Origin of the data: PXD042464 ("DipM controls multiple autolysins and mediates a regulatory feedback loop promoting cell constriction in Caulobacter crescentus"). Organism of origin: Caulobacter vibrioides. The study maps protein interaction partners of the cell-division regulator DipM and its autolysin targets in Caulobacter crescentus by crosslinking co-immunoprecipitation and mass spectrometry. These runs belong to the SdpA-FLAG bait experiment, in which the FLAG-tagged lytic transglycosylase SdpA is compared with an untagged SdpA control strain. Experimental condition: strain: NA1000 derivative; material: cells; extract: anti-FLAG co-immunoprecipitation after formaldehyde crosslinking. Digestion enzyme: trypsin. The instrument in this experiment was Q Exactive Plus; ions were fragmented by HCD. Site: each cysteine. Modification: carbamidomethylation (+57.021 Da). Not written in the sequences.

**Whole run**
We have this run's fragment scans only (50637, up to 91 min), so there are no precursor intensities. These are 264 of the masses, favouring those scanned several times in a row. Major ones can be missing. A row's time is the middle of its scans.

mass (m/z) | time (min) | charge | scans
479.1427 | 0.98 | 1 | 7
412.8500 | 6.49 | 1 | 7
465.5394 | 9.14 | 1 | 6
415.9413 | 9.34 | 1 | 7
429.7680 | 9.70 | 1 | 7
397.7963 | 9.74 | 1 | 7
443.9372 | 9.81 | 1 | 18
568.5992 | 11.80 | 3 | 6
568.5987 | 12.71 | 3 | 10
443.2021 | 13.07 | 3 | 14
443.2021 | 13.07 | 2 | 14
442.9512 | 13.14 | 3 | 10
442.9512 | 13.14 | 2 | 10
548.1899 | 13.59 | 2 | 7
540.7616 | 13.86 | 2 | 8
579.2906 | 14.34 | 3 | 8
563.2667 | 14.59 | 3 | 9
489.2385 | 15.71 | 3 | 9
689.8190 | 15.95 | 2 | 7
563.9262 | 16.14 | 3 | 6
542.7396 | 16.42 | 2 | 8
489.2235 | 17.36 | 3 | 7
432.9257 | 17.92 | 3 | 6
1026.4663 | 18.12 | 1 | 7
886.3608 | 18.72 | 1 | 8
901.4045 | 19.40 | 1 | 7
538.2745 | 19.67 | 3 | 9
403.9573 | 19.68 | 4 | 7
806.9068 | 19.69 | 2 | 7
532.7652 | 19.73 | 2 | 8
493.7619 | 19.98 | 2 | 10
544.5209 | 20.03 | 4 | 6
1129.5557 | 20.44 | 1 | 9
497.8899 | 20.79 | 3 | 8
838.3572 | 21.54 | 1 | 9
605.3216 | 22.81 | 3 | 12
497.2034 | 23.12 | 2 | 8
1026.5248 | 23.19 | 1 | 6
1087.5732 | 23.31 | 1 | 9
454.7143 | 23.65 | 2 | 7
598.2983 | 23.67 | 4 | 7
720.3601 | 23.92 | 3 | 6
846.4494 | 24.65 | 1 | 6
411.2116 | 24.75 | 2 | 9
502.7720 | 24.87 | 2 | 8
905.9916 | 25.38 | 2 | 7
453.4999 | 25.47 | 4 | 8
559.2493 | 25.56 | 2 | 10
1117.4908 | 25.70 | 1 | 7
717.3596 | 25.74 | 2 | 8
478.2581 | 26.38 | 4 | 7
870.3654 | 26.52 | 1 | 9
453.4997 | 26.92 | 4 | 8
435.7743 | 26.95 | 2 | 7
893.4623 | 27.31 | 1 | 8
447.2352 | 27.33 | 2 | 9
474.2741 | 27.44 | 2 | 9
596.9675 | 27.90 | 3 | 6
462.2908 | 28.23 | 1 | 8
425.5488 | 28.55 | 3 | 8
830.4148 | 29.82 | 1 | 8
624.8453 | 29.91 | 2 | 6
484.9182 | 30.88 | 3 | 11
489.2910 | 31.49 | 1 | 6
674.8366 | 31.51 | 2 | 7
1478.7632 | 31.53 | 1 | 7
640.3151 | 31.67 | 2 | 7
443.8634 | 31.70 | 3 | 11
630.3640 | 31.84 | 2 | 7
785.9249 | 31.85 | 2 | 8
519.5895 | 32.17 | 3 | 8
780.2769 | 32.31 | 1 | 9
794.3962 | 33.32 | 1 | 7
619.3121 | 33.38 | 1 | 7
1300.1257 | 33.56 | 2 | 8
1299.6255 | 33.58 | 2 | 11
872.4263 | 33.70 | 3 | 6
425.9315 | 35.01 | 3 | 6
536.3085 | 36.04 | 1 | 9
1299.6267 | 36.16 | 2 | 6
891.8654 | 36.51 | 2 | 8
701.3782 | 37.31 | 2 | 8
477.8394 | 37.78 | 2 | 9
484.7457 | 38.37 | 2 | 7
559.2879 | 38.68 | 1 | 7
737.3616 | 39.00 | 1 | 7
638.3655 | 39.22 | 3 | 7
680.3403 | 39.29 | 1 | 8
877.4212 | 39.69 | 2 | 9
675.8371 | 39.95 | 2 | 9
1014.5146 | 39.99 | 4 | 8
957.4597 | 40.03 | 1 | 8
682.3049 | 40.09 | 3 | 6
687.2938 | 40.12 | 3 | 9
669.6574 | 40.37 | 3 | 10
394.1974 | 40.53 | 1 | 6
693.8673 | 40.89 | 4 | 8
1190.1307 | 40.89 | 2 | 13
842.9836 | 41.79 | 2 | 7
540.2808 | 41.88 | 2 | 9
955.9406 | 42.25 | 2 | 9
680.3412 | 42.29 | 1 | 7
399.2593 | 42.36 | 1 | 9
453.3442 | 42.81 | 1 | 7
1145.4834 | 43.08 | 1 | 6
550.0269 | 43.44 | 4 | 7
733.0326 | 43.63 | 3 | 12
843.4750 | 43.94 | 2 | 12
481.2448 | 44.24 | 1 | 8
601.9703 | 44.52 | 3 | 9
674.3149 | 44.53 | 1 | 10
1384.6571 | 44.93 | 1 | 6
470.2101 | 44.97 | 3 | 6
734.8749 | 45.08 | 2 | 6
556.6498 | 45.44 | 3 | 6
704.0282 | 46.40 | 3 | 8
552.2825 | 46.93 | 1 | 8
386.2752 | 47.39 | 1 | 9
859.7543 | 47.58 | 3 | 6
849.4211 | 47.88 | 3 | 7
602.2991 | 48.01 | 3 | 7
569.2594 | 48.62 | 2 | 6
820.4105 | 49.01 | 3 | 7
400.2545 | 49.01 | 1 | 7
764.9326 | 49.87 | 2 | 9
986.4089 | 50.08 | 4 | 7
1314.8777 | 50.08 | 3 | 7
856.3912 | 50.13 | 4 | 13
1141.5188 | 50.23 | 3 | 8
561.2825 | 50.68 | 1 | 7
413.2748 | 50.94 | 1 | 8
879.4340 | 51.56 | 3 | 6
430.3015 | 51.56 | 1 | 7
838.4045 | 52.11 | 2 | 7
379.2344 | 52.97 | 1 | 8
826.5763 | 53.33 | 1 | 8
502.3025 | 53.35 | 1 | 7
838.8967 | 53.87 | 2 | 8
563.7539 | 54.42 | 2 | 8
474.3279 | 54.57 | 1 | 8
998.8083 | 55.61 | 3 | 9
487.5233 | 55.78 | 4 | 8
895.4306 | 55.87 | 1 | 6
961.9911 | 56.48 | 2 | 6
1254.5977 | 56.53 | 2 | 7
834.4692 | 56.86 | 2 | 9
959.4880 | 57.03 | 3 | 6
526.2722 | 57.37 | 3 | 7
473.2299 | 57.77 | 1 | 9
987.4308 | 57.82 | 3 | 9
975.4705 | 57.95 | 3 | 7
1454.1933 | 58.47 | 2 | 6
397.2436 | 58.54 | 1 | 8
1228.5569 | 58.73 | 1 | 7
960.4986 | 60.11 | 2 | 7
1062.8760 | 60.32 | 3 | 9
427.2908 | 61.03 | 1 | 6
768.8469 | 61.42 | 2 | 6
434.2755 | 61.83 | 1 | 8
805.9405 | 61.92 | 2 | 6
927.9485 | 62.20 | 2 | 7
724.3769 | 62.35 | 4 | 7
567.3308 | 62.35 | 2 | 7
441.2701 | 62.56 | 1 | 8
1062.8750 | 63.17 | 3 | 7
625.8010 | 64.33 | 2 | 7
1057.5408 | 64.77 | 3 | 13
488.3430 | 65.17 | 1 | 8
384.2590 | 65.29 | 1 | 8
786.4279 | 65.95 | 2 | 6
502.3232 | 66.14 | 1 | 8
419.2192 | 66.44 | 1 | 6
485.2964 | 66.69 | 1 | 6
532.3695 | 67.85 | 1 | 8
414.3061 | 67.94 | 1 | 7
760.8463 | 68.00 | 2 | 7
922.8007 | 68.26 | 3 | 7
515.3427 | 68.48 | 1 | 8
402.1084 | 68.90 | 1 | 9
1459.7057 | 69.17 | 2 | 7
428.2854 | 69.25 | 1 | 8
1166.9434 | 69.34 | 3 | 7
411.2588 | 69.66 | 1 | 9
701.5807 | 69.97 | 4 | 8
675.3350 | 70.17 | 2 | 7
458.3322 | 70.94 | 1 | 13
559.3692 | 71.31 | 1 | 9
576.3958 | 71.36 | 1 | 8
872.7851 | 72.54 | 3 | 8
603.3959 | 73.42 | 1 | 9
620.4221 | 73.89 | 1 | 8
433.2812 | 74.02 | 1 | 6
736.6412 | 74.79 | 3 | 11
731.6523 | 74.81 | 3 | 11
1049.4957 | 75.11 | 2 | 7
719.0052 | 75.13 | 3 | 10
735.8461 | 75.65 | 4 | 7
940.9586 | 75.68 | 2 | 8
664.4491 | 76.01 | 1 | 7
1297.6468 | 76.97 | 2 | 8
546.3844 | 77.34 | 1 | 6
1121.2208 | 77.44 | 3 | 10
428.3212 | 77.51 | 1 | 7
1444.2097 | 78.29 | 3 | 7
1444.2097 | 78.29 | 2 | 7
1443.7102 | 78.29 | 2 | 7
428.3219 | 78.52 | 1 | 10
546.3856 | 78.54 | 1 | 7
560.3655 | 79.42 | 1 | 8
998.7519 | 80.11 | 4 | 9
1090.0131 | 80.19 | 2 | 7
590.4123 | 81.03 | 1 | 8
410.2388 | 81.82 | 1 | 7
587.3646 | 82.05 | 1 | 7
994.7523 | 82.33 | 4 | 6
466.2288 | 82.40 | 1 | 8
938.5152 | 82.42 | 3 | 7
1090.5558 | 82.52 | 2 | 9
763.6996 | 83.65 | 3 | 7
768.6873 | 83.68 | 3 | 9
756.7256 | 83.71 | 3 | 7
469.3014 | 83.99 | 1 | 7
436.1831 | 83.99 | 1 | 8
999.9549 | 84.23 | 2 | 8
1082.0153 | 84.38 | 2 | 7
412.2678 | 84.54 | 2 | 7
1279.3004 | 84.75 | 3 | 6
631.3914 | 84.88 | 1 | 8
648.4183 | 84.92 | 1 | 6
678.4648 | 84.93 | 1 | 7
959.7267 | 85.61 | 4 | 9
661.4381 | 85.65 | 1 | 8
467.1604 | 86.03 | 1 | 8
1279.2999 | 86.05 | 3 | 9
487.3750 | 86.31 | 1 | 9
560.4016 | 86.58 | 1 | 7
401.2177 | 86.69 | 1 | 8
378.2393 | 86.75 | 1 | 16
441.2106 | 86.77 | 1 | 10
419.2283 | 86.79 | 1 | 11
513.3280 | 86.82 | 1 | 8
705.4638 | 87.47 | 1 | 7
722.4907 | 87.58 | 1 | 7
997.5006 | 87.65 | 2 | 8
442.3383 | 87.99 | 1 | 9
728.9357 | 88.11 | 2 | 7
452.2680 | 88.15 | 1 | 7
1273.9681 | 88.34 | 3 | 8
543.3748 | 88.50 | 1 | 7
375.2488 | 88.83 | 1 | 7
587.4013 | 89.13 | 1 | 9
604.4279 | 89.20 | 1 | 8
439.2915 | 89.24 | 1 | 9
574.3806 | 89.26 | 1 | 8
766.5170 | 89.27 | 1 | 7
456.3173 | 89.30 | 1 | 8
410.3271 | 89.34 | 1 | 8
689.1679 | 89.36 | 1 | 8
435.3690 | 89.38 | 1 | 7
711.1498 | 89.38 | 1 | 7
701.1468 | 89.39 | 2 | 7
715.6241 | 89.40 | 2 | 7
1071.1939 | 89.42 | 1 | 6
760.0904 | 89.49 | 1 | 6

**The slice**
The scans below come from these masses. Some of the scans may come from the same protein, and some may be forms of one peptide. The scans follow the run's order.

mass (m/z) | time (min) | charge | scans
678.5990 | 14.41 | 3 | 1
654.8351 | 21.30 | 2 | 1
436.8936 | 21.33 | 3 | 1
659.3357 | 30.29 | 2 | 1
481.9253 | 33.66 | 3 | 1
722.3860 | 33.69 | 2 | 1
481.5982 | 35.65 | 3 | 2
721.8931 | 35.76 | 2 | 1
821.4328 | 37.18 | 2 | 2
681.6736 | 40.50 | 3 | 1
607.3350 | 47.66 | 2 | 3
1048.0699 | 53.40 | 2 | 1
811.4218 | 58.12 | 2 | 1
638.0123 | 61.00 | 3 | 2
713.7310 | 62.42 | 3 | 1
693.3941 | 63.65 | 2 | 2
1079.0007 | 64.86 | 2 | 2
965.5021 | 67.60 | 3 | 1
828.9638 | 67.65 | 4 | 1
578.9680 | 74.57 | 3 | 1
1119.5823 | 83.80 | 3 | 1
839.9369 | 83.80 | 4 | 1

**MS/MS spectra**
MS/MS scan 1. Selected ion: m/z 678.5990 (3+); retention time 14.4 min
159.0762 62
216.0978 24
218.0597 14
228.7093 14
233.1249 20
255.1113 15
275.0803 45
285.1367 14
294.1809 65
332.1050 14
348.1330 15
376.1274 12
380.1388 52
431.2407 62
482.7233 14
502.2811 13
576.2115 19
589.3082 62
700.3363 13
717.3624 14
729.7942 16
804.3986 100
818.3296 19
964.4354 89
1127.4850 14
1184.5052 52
Fragment matches:
- y2 +FK, 294.18
- y3 +H, 431.24
- y4 +A, 502.28
- y5 +S, 589.31
- y6 +Q, 717.36
- y7 +S, 804.40
- y8 +C, 964.44
- y8(2+), 482.72
- y9 +Y, 1127.49
- y10 +G, 1184.51
- y12(2+) +NC, 729.79
- b2 +TG, 159.08
- b3 +G, 216.10
- b4 +C, 376.13
- b6 +AE, 576.21
- y6-NH3, 700.34
- a4, 348.13
- GC internal, 218.06
- NC internal, 275.08
- HF internal, 285.14
Best hit: TGGCAENCGYCSQSAHFK
Confidence in the match: almost certain
Not ruled out: none

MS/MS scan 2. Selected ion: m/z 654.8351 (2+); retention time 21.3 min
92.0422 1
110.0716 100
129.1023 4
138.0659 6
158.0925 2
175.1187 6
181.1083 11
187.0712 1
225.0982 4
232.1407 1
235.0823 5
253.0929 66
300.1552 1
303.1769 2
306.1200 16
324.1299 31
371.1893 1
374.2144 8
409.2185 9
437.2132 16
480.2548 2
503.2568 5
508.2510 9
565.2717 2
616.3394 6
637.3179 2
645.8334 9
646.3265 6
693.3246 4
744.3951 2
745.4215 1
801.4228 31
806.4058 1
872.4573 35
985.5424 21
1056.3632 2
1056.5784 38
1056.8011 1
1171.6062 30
Fragment matches:
- y1 +R, 175.12
- y2 +G, 232.14
- y3 +A, 303.18
- y4 +A, 374.21
- y5 +E, 503.26
- y6 +L, 616.34
- y7 +Q, 744.40
- y8 +G, 801.42
- y9 +A, 872.46
- y10 +L, 985.54
- y11 +A, 1056.58
- y12 +D, 1171.61
- b2 +HD, 253.09
- b3 +A, 324.13
- b4 +L, 437.21
- b5 +A, 508.25
- b6 +G, 565.27
- b7 +Q, 693.32
- y1-NH3, 158.09
- b2-H2O, 235.08
- b3-H2O, 306.12
- a2, 225.10
- a4, 409.22
- a5, 480.25
- precursor-H2O(2+), 645.83
- precursor-NH3(2+), 646.33
- DA internal, 187.07
- DAL internal, 300.16
- QLE internal, 371.19
- imm H, 110.07
Best hit: HDALAGQLEAAGR
Confidence in the match: almost certain
Not ruled out: none

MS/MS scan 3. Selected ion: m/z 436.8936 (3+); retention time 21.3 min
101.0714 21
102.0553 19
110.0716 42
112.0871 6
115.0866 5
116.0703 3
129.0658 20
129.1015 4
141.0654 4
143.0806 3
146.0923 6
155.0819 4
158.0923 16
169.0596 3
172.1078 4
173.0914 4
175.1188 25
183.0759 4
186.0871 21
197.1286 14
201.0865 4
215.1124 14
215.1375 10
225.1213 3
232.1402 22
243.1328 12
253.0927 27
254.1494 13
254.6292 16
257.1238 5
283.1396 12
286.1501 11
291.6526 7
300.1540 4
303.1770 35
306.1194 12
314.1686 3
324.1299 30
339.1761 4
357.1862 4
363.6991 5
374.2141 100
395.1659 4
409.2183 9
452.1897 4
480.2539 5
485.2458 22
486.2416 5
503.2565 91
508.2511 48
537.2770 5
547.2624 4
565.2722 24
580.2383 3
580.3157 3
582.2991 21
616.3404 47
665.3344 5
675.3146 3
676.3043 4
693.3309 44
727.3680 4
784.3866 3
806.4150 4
The same neutral mass as scan 2, at another charge and at about the same time. The peaks in common include scan 2's b6, b7, y1, y2, y3, y4, y5 and y6.
Fragment matches:
- y1 +R, 175.12
- y2 +G, 232.14
- y3 +A, 303.18
- y4 +A, 374.21
- y5 +E, 503.26
- y6 +L, 616.34
- b2 +HD, 253.09
- b3 +A, 324.13
- b5 +LA, 508.25
- b5(2+), 254.63
- b6 +G, 565.27
- b6(2+), 283.14
- b7 +Q, 693.33
- b8 +L, 806.42
- y1-NH3, 158.09
- y2-NH3, 215.11
- y3-NH3, 286.15
- y4-NH3, 357.19
- y5-H2O, 485.25
- y7-NH3, 727.37
- y7-H2O(2+), 363.70
- y8-NH3, 784.39
- b3-H2O, 306.12
- b6-H2O, 547.26
- b7-H2O, 675.31
- b7-NH3, 676.30
- a5, 480.25
- a6, 537.28
- a7, 665.33
- AA-CO internal, 115.09
- AG internal, 129.07
- AA internal, 143.08
- EA-CO internal, 173.09
- EA-H2O internal, 183.08
- GQ internal, 186.09
- EA internal, 201.09
- LE-CO internal, 215.14
- LE-H2O internal, 225.12
- LE internal, 243.13
- AGQ internal, 257.12
- DAL internal, 300.15
- LEA internal, 314.17
- imm Q, 101.07
- imm E, 102.06
- imm H, 110.07
- imm R-NH3, 112.09
Best hit: HDALAGQLEAAGR
Confidence in the match: almost certain
Not ruled out: none

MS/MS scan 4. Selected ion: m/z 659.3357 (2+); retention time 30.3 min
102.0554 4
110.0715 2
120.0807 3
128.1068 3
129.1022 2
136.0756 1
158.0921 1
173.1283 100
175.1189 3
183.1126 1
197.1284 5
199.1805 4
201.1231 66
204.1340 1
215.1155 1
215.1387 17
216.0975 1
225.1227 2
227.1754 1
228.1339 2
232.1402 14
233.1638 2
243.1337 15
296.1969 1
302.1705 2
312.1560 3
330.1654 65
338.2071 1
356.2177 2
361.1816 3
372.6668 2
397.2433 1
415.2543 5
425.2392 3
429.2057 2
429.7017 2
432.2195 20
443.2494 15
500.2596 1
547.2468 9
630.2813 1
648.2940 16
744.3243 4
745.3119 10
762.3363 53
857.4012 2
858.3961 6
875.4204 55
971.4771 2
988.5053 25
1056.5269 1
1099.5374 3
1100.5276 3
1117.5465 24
Fragment matches:
- y1 +R, 175.12
- y2 +G, 232.14
- y3 +E, 361.18
- y4 +A, 432.22
- y5 +D, 547.25
- y6 +T, 648.29
- y7 +N, 762.34
- y8 +I, 875.42
- y9 +I, 988.51
- y10 +E, 1117.55
- b2 +SI, 201.12
- b3 +E, 330.17
- b4 +I, 443.25
- y1-NH3, 158.09
- y2-NH3, 215.12
- y6-H2O, 630.28
- y7-H2O, 744.32
- y7-NH3, 745.31
- y7-H2O(2+), 372.67
- y8-NH3, 858.40
- y8-H2O(2+), 429.21
- y8-NH3(2+), 429.70
- y9-NH3, 971.48
- y10-H2O, 1099.54
- y10-NH3, 1100.53
- b2-H2O, 183.11
- b3-H2O, 312.16
- b4-H2O, 425.24
- a2, 173.13
- a3, 302.17
- a4, 415.25
- II-CO internal, 199.18
- IE-CO internal, 215.14
- NT internal, 216.10
- IE-H2O internal, 225.12
- II internal, 227.18
- IN internal, 228.13
- IE internal, 243.13
- IEI-H2O internal, 338.21
- IEI internal, 356.22
- imm E, 102.06
Best hit: SIEIINTDAEGR
Confidence in the match: almost certain
Not ruled out: none

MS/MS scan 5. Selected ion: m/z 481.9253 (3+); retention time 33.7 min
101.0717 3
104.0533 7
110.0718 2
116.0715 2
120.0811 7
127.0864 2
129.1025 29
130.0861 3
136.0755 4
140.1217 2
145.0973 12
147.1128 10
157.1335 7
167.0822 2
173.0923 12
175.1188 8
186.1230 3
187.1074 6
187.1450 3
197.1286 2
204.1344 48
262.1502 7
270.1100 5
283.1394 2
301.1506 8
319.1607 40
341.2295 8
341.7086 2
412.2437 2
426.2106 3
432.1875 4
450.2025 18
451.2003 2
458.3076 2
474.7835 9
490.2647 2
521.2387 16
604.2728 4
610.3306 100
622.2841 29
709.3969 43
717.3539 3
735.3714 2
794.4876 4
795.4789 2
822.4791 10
Fragment matches:
- y1 +K, 147.11
- y2 +G, 204.13
- y3 +N(deam), 319.16
- y4 +M, 450.20
- y5 +A, 521.24
- y6 +T, 622.28
- y7 +L, 735.37
- b3 +AIR, 341.23
- b6 +PGD, 610.33
- b7 +V, 709.40
- b8 +L, 822.48
- y1-H2O, 129.10
- y1-NH3, 130.09
- y2-H2O, 186.12
- y2-NH3, 187.11
- y3-H2O, 301.15
- y4-H2O, 432.19
- y6-H2O, 604.27
- y7-H2O, 717.35
- a2, 157.13
- a8, 794.49
- TA-CO internal, 145.10
- TA internal, 173.09
- PGD internal, 270.11
- RPGD internal, 426.21
- imm M, 104.05
Best hit: AIRPGDVLTAMN(deam)GK
Confidence in the match: almost certain
Not ruled out: none

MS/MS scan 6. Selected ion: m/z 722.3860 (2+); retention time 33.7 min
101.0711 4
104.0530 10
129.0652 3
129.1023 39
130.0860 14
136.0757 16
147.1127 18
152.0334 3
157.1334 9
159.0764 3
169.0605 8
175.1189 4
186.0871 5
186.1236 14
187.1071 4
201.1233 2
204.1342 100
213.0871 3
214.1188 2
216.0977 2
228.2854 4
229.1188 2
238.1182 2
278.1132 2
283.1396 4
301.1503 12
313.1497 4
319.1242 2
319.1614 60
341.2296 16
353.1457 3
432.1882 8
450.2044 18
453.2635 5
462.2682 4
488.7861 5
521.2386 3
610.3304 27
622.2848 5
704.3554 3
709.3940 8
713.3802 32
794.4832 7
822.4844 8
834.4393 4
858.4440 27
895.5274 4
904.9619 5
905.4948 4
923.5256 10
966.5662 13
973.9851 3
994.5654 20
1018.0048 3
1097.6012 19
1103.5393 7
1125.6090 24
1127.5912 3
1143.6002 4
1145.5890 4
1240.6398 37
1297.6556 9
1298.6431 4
The same neutral mass as scan 5, at another charge and at about the same time. The peaks in common include scan 5's b7, b8, y1, y2, y3, y4, y5 and y6.
Fragment matches:
- y1 +K, 147.11
- y2 +G, 204.13
- y3 +N(deam), 319.16
- y4 +M, 450.20
- y5 +A, 521.24
- y6 +T, 622.28
- y8 +VL, 834.44
- y11 +PGD, 1103.54
- b3 +AIR, 341.23
- b6 +PGD, 610.33
- b7 +V, 709.39
- b8 +L, 822.48
- b9 +T, 923.53
- b9(2+), 462.27
- b10 +A, 994.57
- b11 +M, 1125.61
- b12 +N(deam), 1240.64
- b13 +G, 1297.66
- y1-H2O, 129.10
- y1-NH3, 130.09
- y2-H2O, 186.12
- y2-NH3, 187.11
- y3-H2O, 301.15
- y4-H2O, 432.19
- b9-H2O(2+), 453.26
- b10-H2O(2+), 488.79
- a2, 157.13
- a8, 794.48
- a10, 966.57
- precursor-H2O(2+), 713.38
- imm M, 104.05
Best hit: AIRPGDVLTAMN(deam)GK
Confidence in the match: almost certain
Not ruled out: none

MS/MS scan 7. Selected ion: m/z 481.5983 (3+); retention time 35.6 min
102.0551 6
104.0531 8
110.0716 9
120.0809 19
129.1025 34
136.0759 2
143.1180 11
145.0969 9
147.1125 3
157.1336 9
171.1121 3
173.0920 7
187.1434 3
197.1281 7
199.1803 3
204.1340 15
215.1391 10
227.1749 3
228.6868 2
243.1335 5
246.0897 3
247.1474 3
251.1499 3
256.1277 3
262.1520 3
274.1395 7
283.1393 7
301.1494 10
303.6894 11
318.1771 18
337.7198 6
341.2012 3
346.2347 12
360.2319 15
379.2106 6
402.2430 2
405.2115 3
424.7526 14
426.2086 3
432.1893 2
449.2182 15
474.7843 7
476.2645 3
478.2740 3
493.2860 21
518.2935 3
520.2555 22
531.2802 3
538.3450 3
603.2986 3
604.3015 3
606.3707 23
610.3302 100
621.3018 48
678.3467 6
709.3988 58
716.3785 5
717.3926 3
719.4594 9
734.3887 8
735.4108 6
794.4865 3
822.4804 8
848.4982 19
Compared with scan 5, this peptide measures about 0.98 Da lighter. The peaks in common include that scan's b6, b7, b8, y1 and y2. Moved by the same mass: scan 5's y3 to 318.18, y4 to 449.22, y5 to 520.26, y6 to 621.30, y7 to 734.39.
Fragment matches:
- y1 +K, 147.11
- y2 +G, 204.13
- y3 +N, 318.18
- y4 +M, 449.22
- y5 +A, 520.26
- y6 +T, 621.30
- y7 +L, 734.39
- b6, 610.33
- b7 +V, 709.40
- b8 +L, 822.48
- y1-H2O, 129.10
- y3-NH3, 301.15
- y4-NH3, 432.19
- y7-H2O, 716.38
- b5-NH3, 478.27
- a2, 157.13
- a8, 794.49
- TA-CO internal, 145.10
- TA internal, 173.09
- LT-CO internal, 187.14
- LT-H2O internal, 197.13
- LT internal, 215.14
- MN internal, 246.09
- RPGD internal, 426.21
- imm M, 104.05
Best hit: AIRPGDVLTAMNGK
Confidence in the match: almost certain
Not ruled out: none

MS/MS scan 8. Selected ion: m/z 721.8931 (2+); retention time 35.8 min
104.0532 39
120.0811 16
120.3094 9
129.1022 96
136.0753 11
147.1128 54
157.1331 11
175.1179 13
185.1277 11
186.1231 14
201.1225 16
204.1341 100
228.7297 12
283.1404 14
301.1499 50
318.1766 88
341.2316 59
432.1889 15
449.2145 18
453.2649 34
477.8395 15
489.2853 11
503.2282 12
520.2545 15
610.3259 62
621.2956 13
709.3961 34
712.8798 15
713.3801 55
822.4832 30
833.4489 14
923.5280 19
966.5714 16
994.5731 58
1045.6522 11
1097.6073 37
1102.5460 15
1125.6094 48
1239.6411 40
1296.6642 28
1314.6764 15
Same neutral mass as scan 7, at another charge and at about the same time. Shared peaks include scan 7's b7, b8, y1, y2, y3, y4, y5 and y6.
Fragment matches:
- y1 +K, 147.11
- y2 +G, 204.13
- y3 +N, 318.18
- y4 +M, 449.21
- y5 +A, 520.25
- y6 +T, 621.30
- y8 +VL, 833.45
- y11 +PGD, 1102.55
- b2 +AI, 185.13
- b3 +R, 341.23
- b6 +PGD, 610.33
- b7 +V, 709.40
- b8 +L, 822.48
- b9 +T, 923.53
- b10 +A, 994.57
- b11 +M, 1125.61
- b12 +N, 1239.64
- b13 +G, 1296.66
- y1-H2O, 129.10
- y2-H2O, 186.12
- y3-NH3, 301.15
- y4-NH3, 432.19
- y5-NH3, 503.23
- b9-H2O(2+), 453.26
- a2, 157.13
- a10, 966.57
- a11, 1097.61
- precursor-H2O(2+), 712.88
- precursor-NH3(2+), 713.38
- imm M, 104.05
Best hit: AIRPGDVLTAMNGK
Confidence in the match: almost certain
Not ruled out: none

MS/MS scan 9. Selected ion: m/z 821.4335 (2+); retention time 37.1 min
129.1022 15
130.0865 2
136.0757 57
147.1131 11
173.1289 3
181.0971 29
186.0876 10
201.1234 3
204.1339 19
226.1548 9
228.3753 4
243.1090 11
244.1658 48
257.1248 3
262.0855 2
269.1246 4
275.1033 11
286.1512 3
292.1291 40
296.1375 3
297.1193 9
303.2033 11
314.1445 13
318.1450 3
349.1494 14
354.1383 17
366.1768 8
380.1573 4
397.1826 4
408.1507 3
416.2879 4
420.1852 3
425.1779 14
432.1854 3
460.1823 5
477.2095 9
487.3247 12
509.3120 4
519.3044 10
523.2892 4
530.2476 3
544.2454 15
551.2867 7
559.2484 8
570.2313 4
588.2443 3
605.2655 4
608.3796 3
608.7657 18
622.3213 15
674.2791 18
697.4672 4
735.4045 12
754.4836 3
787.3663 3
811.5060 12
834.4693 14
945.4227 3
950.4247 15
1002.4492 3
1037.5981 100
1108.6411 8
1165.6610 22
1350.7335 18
Fragment matches:
- y1 +K, 147.11
- y2 +G, 204.13
- y3 +V, 303.20
- y4 +L, 416.29
- y5 +A, 487.32
- y7 +PI, 697.47
- y8 +G, 754.48
- y9 +G, 811.51
- y11 +PE, 1037.60
- y11(2+), 519.30
- y12 +A, 1108.64
- y13 +G, 1165.66
- y15 +GQ, 1350.73
- b2 +YQ, 292.13
- b3 +G, 349.15
- b4 +Q, 477.21
- b6 +GA, 605.27
- y1-H2O, 129.10
- y1-NH3, 130.09
- b2-NH3, 275.10
- b4-NH3, 460.18
- b6-NH3, 588.24
- QG internal, 186.09
- GQG internal, 243.11
- QGA internal, 257.12
- QGQ internal, 314.14
- PEGGPI internal, 551.29
- imm Y, 136.08
Best hit: YQGQGAPEGGPIALVGK
Confidence in the match: almost certain
Not ruled out: none

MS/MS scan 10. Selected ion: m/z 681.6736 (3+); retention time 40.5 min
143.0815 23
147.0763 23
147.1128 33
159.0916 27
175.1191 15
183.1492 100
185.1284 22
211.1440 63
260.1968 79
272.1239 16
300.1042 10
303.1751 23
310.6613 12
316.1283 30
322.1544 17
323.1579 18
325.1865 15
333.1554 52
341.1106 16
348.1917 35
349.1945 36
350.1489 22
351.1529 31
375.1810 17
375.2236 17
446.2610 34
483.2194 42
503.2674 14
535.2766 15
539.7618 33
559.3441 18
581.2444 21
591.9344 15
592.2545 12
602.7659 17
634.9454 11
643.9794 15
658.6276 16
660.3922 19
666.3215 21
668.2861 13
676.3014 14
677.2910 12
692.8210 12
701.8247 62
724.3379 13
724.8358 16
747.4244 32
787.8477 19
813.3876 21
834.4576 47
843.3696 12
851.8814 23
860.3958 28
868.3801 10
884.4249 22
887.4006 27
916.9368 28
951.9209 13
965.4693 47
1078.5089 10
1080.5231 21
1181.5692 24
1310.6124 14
Fragment matches:
- y1 +K, 147.11
- y2 +L, 260.20
- y3 +D, 375.22
- y4 +A, 446.26
- y5 +I, 559.34
- y6 +T, 660.39
- y7 +S, 747.42
- y8 +S, 834.46
- y10 +DM, 1080.52
- y11 +T, 1181.57
- y12 +E, 1310.61
- y13(2+) +H, 724.34
- y16(2+) +NAS, 860.40
- y17(2+) +L, 916.94
- y18(2+) +P, 965.47
- y18(3+), 643.98
- b2 +LP, 211.14
- b10, 1078.51
- b10(2+), 539.76
- y16-NH3(2+), 851.88
- a2, 183.15
- IA internal, 185.13
- PLN internal, 325.19
- y13(2+) M+1, 724.84
Best hit: LPLNASHETDMSSTIADLK
Confidence in the match: almost certain
Not ruled out: none

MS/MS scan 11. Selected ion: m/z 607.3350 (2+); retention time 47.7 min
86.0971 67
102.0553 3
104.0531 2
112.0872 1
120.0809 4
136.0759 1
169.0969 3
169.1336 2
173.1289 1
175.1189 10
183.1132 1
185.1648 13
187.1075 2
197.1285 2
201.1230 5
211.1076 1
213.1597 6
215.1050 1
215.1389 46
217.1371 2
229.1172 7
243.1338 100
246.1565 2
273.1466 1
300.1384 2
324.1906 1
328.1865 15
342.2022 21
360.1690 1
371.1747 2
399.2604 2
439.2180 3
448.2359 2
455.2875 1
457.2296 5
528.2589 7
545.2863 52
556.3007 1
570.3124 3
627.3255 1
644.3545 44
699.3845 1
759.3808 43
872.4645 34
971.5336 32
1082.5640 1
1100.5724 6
Fragment matches:
- y1 +R, 175.12
- y2 +A, 246.16
- y4 +AM, 448.24
- y5 +P, 545.29
- y5(2+), 273.15
- y6 +V, 644.35
- y7 +D, 759.38
- y8 +L, 872.46
- y9 +V, 971.53
- y10 +E, 1100.57
- b2 +IE, 243.13
- b3 +V, 342.20
- b4 +L, 455.29
- b5 +D, 570.31
- y3-NH3, 360.17
- y5-NH3, 528.26
- y6-NH3, 627.33
- y10-H2O, 1082.56
- b3-H2O, 324.19
- a2, 215.14
- PA internal, 169.10
- VP-CO internal, 169.13
- VL-CO internal, 185.16
- VP internal, 197.13
- EV-CO internal, 201.12
- EV-H2O internal, 211.11
- VL internal, 213.16
- EV internal, 229.12
- PAM internal, 300.14
- VLD internal, 328.19
- PAMA internal, 371.17
- EVLD internal, 457.23
- imm L/I, 86.10
- imm E, 102.06
- imm M, 104.05
- imm R-NH3, 112.09
Best hit: IEVLDVPAMAR
Confidence in the match: almost certain
Not ruled out: none

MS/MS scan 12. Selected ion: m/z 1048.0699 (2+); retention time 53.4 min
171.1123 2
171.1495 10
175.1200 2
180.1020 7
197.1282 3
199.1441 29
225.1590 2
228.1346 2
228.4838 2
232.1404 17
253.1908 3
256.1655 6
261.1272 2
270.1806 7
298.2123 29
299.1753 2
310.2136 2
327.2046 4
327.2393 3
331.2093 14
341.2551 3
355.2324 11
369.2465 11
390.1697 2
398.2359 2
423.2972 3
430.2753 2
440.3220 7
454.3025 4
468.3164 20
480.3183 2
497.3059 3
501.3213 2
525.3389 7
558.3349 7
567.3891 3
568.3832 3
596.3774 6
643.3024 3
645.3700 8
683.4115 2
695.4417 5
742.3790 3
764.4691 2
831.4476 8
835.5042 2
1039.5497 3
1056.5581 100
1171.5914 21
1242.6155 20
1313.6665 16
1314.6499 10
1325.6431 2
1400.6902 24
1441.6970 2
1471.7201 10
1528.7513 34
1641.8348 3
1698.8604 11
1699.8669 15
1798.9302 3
Fragment matches:
- y1 +R, 175.12
- y2 +G, 232.14
- y3 +V, 331.21
- y4 +V, 430.28
- y5 +A, 501.32
- y6 +G, 558.33
- y7 +S, 645.37
- y8 +W, 831.45
- y10 +PQ, 1056.56
- y11 +D, 1171.59
- y12 +A, 1242.62
- y13 +A, 1313.67
- y14 +S, 1400.69
- y15 +A, 1471.72
- y16 +G, 1528.75
- y17 +L, 1641.83
- y18 +G, 1698.86
- b2 +VV, 199.14
- b3 +V, 298.21
- b5 +VG, 454.30
- b6 +L, 567.39
- b8 +GA, 695.44
- b9-H2O, 764.47
- b10-H2O, 835.50
- a2, 171.15
- precursor-NH3(2+), 1039.55
- GL internal, 171.11
- GLG internal, 228.13
- VVG internal, 256.17
- VGL internal, 270.18
- VGLG internal, 327.20
- VVVG internal, 355.23
- y18 M+1, 1699.87
Best hit: VVVVGLGASAADPQWSGAVVGR
Confidence in the match: almost certain
Not ruled out: none

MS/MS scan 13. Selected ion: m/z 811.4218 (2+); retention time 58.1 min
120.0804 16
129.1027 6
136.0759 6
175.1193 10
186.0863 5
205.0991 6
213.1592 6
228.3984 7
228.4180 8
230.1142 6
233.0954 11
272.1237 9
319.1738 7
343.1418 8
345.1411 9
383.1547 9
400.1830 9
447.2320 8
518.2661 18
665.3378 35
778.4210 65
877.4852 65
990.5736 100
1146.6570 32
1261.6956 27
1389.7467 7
Fragment matches:
- y1 +R, 175.12
- y3 +GS, 319.17
- y4 +Q, 447.23
- y5 +A, 518.27
- y6 +F, 665.34
- y7 +L, 778.42
- y8 +V, 877.49
- y9 +L, 990.57
- y11 +GV, 1146.66
- y12 +D, 1261.70
- y13 +Q, 1389.75
- b2 +MT, 233.10
- b3-H2O, 343.14
- a2, 205.10
- QG internal, 186.09
- VL internal, 213.16
- TQ internal, 230.11
- DGV internal, 272.12
- TQD internal, 345.14
- QDGV internal, 400.18
- imm F, 120.08
Best hit: MTQDGVLVLFAQGSR
Confidence in the match: almost certain
Not ruled out: none

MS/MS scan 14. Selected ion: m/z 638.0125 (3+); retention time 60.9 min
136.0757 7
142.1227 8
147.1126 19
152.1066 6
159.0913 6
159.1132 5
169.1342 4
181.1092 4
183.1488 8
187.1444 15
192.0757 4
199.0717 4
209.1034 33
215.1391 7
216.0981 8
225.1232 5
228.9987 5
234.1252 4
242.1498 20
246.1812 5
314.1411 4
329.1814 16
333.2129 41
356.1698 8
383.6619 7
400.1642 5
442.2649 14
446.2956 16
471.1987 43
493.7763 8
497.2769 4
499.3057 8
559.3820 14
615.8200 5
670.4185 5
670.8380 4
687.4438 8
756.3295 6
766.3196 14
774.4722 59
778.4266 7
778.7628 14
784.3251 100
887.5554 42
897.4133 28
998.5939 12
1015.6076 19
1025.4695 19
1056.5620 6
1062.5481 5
Fragment matches:
- y1 +K, 147.11
- y2 +V, 246.18
- y3 +S, 333.21
- y4 +L, 446.30
- y5 +L, 559.38
- y6 +Q, 687.44
- y7 +S, 774.47
- y8 +L, 887.56
- y9 +Q, 1015.61
- b2 +AH, 209.10
- b3 +F, 356.17
- b4 +D, 471.20
- b7 +PSE, 784.33
- b8 +I, 897.41
- b9 +Q, 1025.47
- y4-NH3(2+), 215.14
- y6-NH3, 670.42
- y9-NH3, 998.59
- y9-H2O(2+), 499.31
- b7-H2O, 766.32
- b7-H2O(2+), 383.66
- a2, 181.11
- a7, 756.33
- SQ internal, 216.10
- IQ internal, 242.15
- QLS internal, 329.18
- HFD internal, 400.16
- IQLS internal, 442.26
Best hit: AHFDPSEIQLSQLLSVK
Confidence in the match: almost certain
Not ruled out: none

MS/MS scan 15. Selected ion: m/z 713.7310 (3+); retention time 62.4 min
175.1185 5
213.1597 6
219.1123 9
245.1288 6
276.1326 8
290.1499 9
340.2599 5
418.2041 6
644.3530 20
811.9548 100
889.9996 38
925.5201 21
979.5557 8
Fragment matches:
- y1 +R, 175.12
- y6, 644.35
- y15(2+), 811.95
- y17(2+) +GV, 890.00
- y18(2+) +A, 925.52
- b3 +AAF, 290.15
- b5 +AG, 418.20
- VL internal, 213.16
- AF internal, 219.11
- FAG internal, 276.13
Best hit: AAFAGVPGVRIEVLDVPAMAR
Confidence in the match: highly likely
Not ruled out: none

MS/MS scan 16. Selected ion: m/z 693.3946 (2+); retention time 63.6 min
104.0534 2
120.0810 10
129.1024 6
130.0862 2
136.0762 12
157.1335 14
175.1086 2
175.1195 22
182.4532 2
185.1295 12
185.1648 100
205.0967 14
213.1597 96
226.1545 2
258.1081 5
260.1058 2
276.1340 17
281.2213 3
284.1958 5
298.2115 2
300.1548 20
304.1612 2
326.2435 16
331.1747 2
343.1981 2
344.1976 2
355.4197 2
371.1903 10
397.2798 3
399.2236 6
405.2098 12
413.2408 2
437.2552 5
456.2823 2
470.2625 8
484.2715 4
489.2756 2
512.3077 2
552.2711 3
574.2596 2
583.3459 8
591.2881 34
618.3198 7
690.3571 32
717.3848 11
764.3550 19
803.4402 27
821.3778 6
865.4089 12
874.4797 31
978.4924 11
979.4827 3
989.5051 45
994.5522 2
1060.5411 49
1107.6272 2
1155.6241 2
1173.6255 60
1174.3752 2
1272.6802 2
Fragment matches:
- y1 +R, 175.12
- y2 +E, 304.16
- y3 +T, 405.21
- y4 +W, 591.29
- y5 +V, 690.36
- y6 +L, 803.44
- y7 +A, 874.48
- y8 +D, 989.51
- y9 +A, 1060.54
- y10 +L, 1173.63
- b2 +LV, 213.16
- b3 +L, 326.24
- b4 +A, 397.28
- b5 +D, 512.31
- b6 +A, 583.35
- y4-NH3, 574.26
- y10-H2O, 1155.62
- a2, 185.16
- LA-CO internal, 157.13
- LA internal, 185.13
- ADA internal, 258.11
- VLA internal, 284.20
- LAD internal, 300.15
- LADA internal, 371.19
- VLAD internal, 399.22
Best hit: LVLADALVWTER
Confidence in the match: almost certain
Not ruled out: none
Probably co-isolated: FGAMLTPDDYVR [z=2] - b2 205.10, b3 276.13, y6 764.36, y7 865.41, y8 978.49

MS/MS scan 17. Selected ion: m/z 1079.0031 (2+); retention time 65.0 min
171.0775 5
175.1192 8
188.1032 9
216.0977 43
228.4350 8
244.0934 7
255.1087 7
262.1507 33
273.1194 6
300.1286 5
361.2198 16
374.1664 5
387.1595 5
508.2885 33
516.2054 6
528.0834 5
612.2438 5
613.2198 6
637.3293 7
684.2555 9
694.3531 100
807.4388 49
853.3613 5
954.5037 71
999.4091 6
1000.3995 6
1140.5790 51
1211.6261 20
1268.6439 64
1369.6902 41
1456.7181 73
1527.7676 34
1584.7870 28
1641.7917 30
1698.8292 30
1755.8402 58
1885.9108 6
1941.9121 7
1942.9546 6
Fragment matches:
- y1 +R, 175.12
- y2 +S, 262.15
- y3 +V, 361.22
- y4 +F, 508.29
- y5 +E, 637.33
- y6 +G, 694.35
- y7 +I, 807.44
- y8 +F, 954.50
- y9 +W, 1140.58
- y10 +A, 1211.63
- y11 +G, 1268.64
- y12 +T, 1369.69
- y13 +S, 1456.72
- y14 +A, 1527.77
- y15 +G, 1584.79
- y16 +G, 1641.79
- y17 +G, 1698.83
- y18 +G, 1755.84
- y20 +GE, 1941.91
- b2 +NT, 216.10
- b3 +G, 273.12
- b6 +EGG, 516.21
- b3-H2O, 255.11
- b8-H2O, 612.24
- b8-NH3, 613.22
- b9-NH3, 684.26
- b13-H2O, 999.41
- b13-NH3, 1000.40
- a2, 188.10
- GEG internal, 244.09
Best hit: NTGEGGGGASTGAWFIGEFVSR
Confidence in the match: almost certain
Not ruled out: none

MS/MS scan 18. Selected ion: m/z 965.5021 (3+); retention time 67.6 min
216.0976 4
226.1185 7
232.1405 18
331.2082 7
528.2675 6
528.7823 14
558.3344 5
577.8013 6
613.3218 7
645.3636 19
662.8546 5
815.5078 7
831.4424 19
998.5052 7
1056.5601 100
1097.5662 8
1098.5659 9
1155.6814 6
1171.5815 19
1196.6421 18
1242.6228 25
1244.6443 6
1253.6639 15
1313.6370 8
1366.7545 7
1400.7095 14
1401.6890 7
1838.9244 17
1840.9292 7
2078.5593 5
Relative to scan 12, this peptide measures about 799.36 Da heavier. The peaks in common include scan 12's y3, y6, y7, y8, y10, y11, y12 and y14. Shifted by that mass: scan 12's b2 to 998.51 (b9 here), b3 to 1097.57 (b10 here), b5 to 1253.66 (b12 here), b6 to 1366.75 (b13 here).
Fragment matches:
- y2 +GR, 232.14
- y3 +V, 331.21
- y6 +GAV, 558.33
- y7 +S, 645.36
- y8 +W, 831.44
- y10 +PQ, 1056.56
- y10(2+), 528.78
- y11 +D, 1171.58
- y12 +A, 1242.62
- y14 +SA, 1400.71
- b9, 998.51
- b10 +V, 1097.57
- b11 +V, 1196.64
- b12 +G, 1253.66
- b13 +L, 1366.75
- b19, 1838.92
- GAS internal, 216.10
- PQ internal, 226.12
- b10 M+1, 1098.57
Best hit: GLGDWDRVVVVGLGASAADPQWSGAVVGR
Confidence in the match: almost certain
Not ruled out: none

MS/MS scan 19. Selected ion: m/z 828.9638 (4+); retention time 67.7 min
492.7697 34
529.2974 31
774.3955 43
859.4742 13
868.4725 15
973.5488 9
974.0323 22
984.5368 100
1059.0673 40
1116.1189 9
Fragment matches:
- y5, 529.30
- y8 +SGT, 774.40
- y10 +PI, 984.54
- y10(2+), 492.77
- b17(2+), 868.47
- b19(2+) +PI, 973.55
- b21(2+) +NG, 1059.07
- b17-H2O(2+), 859.47
Best hit: AGLLHQLATLPAHPDSLPINGLVPISGTPLGDK
Confidence in the match: about even
Not ruled out: none

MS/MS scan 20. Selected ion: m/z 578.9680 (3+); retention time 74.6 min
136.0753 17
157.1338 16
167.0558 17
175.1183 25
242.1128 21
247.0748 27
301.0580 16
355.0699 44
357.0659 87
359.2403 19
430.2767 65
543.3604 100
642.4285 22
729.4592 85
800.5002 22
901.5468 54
Fragment matches:
- y1 +R, 175.12
- y3 +LA, 359.24
- y4 +A, 430.28
- y5 +L, 543.36
- y6 +V, 642.43
- y7 +S, 729.46
- y8 +A, 800.50
- y9 +T, 901.55
- b2 +MD, 247.07
Best hit: MDMSGAAAVTASVLALAR
Confidence in the match: almost certain
Not ruled out: none

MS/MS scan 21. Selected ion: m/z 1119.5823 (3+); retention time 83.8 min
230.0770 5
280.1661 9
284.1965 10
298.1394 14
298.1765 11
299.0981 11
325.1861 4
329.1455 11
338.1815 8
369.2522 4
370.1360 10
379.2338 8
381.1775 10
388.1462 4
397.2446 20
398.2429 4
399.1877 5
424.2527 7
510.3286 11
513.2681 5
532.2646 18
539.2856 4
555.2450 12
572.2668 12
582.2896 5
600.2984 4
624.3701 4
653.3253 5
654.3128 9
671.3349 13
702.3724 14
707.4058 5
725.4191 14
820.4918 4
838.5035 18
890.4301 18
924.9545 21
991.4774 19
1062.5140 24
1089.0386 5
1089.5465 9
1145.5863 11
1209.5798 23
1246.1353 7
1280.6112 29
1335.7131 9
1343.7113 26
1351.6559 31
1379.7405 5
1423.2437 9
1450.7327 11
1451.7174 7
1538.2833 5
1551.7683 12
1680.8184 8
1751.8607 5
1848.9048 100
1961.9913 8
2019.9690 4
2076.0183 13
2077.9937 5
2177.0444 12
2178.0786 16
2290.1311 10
Fragment matches:
- y2 +YR, 338.18
- y4 +GH, 532.26
- y6 +GI, 702.37
- y8 +GM, 890.43
- y9 +T, 991.48
- y10 +A, 1062.51
- y11 +F, 1209.58
- y12 +A, 1280.61
- y13 +A, 1351.66
- y14 +V, 1450.73
- y15 +T, 1551.77
- y16 +E, 1680.82
- y17 +A, 1751.86
- y18 +P, 1848.90
- y18(2+), 924.95
- y19 +L, 1961.99
- y21 +GG, 2076.02
- y22(2+) +T, 1089.04
- y23(2+) +L, 1145.59
- y27(2+), 1343.71
- b3 +ALV, 284.20
- b4 +N, 398.24
- b5 +D, 513.27
- b6 +S, 600.30
- b7 +A, 671.33
- b6-H2O, 582.29
- b7-H2O, 653.33
- b7-NH3, 654.31
- ND internal, 230.08
- PVT-H2O internal, 280.17
- PAE internal, 298.14
- PVT internal, 298.18
- GGLP internal, 325.19
- VND internal, 329.15
- NDSA internal, 388.15
- PVTV internal, 397.24
- PAET internal, 399.19
- PVTVL internal, 510.33
- y22(2+) M+1, 1089.55
Best hit: ALVNDSAPVTVLTGGLPAETVAAFATGMGIGHYR
Confidence in the match: almost certain
Not ruled out: none

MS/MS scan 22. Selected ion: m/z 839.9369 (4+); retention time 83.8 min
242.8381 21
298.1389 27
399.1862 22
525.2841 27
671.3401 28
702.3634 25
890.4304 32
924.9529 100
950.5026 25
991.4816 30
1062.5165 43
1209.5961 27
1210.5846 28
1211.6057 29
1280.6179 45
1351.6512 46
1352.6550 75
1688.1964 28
Same neutral mass as scan 21, at another charge and at about the same time. Shared peaks include scan 21's y6, y8, y9, y10, y11, y12, y13 and y18(2+).
Fragment matches:
- y6, 702.36
- y8 +GM, 890.43
- y9 +T, 991.48
- y10 +A, 1062.52
- y11 +F, 1209.60
- y12 +A, 1280.62
- y13 +A, 1351.65
- y18(2+), 924.95
- b7, 671.34
- b10-H2O, 950.50
- PAE internal, 298.14
- PAET internal, 399.19
- y13 M+1, 1352.66
Best hit: ALVNDSAPVTVLTGGLPAETVAAFATGMGIGHYR
Confidence in the match: highly likely
Not ruled out: none

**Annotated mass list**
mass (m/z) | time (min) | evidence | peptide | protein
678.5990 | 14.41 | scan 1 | TGGCAENCGYCSQSAHFK | bioB
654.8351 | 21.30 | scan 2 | HDALAGQLEAAGR | pepA
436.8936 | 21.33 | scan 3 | HDALAGQLEAAGR | pepA
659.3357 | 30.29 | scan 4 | SIEIINTDAEGR | pepA
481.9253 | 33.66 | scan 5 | AIRPGDVLTAMN(deam)GK | pepA
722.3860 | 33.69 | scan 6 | AIRPGDVLTAMN(deam)GK | pepA
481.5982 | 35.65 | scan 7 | AIRPGDVLTAMNGK | pepA
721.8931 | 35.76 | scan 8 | AIRPGDVLTAMNGK | pepA
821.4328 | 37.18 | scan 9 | YQGQGAPEGGPIALVGK | pepA
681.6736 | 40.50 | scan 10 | LPLNASHETDMSSTIADLK | pepA
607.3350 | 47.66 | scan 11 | IEVLDVPAMAR | pepA
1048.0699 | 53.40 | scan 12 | VVVVGLGASAADPQWSGAVVGR | pepA
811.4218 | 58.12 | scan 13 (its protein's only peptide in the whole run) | MTQDGVLVLFAQGSR | arfB (rests on one peptide)
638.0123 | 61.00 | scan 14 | AHFDPSEIQLSQLLSVK | bioB
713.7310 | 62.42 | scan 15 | AAFAGVPGVRIEVLDVPAMAR | pepA
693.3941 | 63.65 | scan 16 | LVLADALVWTER | pepA
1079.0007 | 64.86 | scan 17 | NTGEGGGGASTGAWFIGEFVSR | pepA
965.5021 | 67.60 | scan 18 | GLGDWDRVVVVGLGASAADPQWSGAVVGR | pepA
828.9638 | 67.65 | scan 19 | AGLLHQLATLPAHPDSLPINGLVPISGTPLGDK (uncertain) | bioB, if the peptide is right
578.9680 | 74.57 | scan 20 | MDMSGAAAVTASVLALAR | pepA
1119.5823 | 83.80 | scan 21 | ALVNDSAPVTVLTGGLPAETVAAFATGMGIGHYR | pepA
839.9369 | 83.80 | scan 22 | ALVNDSAPVTVLTGGLPAETVAAFATGMGIGHYR | pepA

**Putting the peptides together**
- Scans 1 and 14: 2 peptides of Biotin synthase (bioB, B8H640). These scans cover residues 38-72 of its 341 residues. Scan 19 may belong here too.
- Scans 2, 3, 4, 5, 6, 7, 8, 9, 10, 11, 12, 15, 16, 17, 18, 20, 21 and 22: 13 peptides of Probable cytosol aminopeptidase (pepA, A0A0H3C759). These scans cover residues 105-167, 234-254, 278-294, 316-333, 355-392, 424-436 and 445-485 of its 537 residues.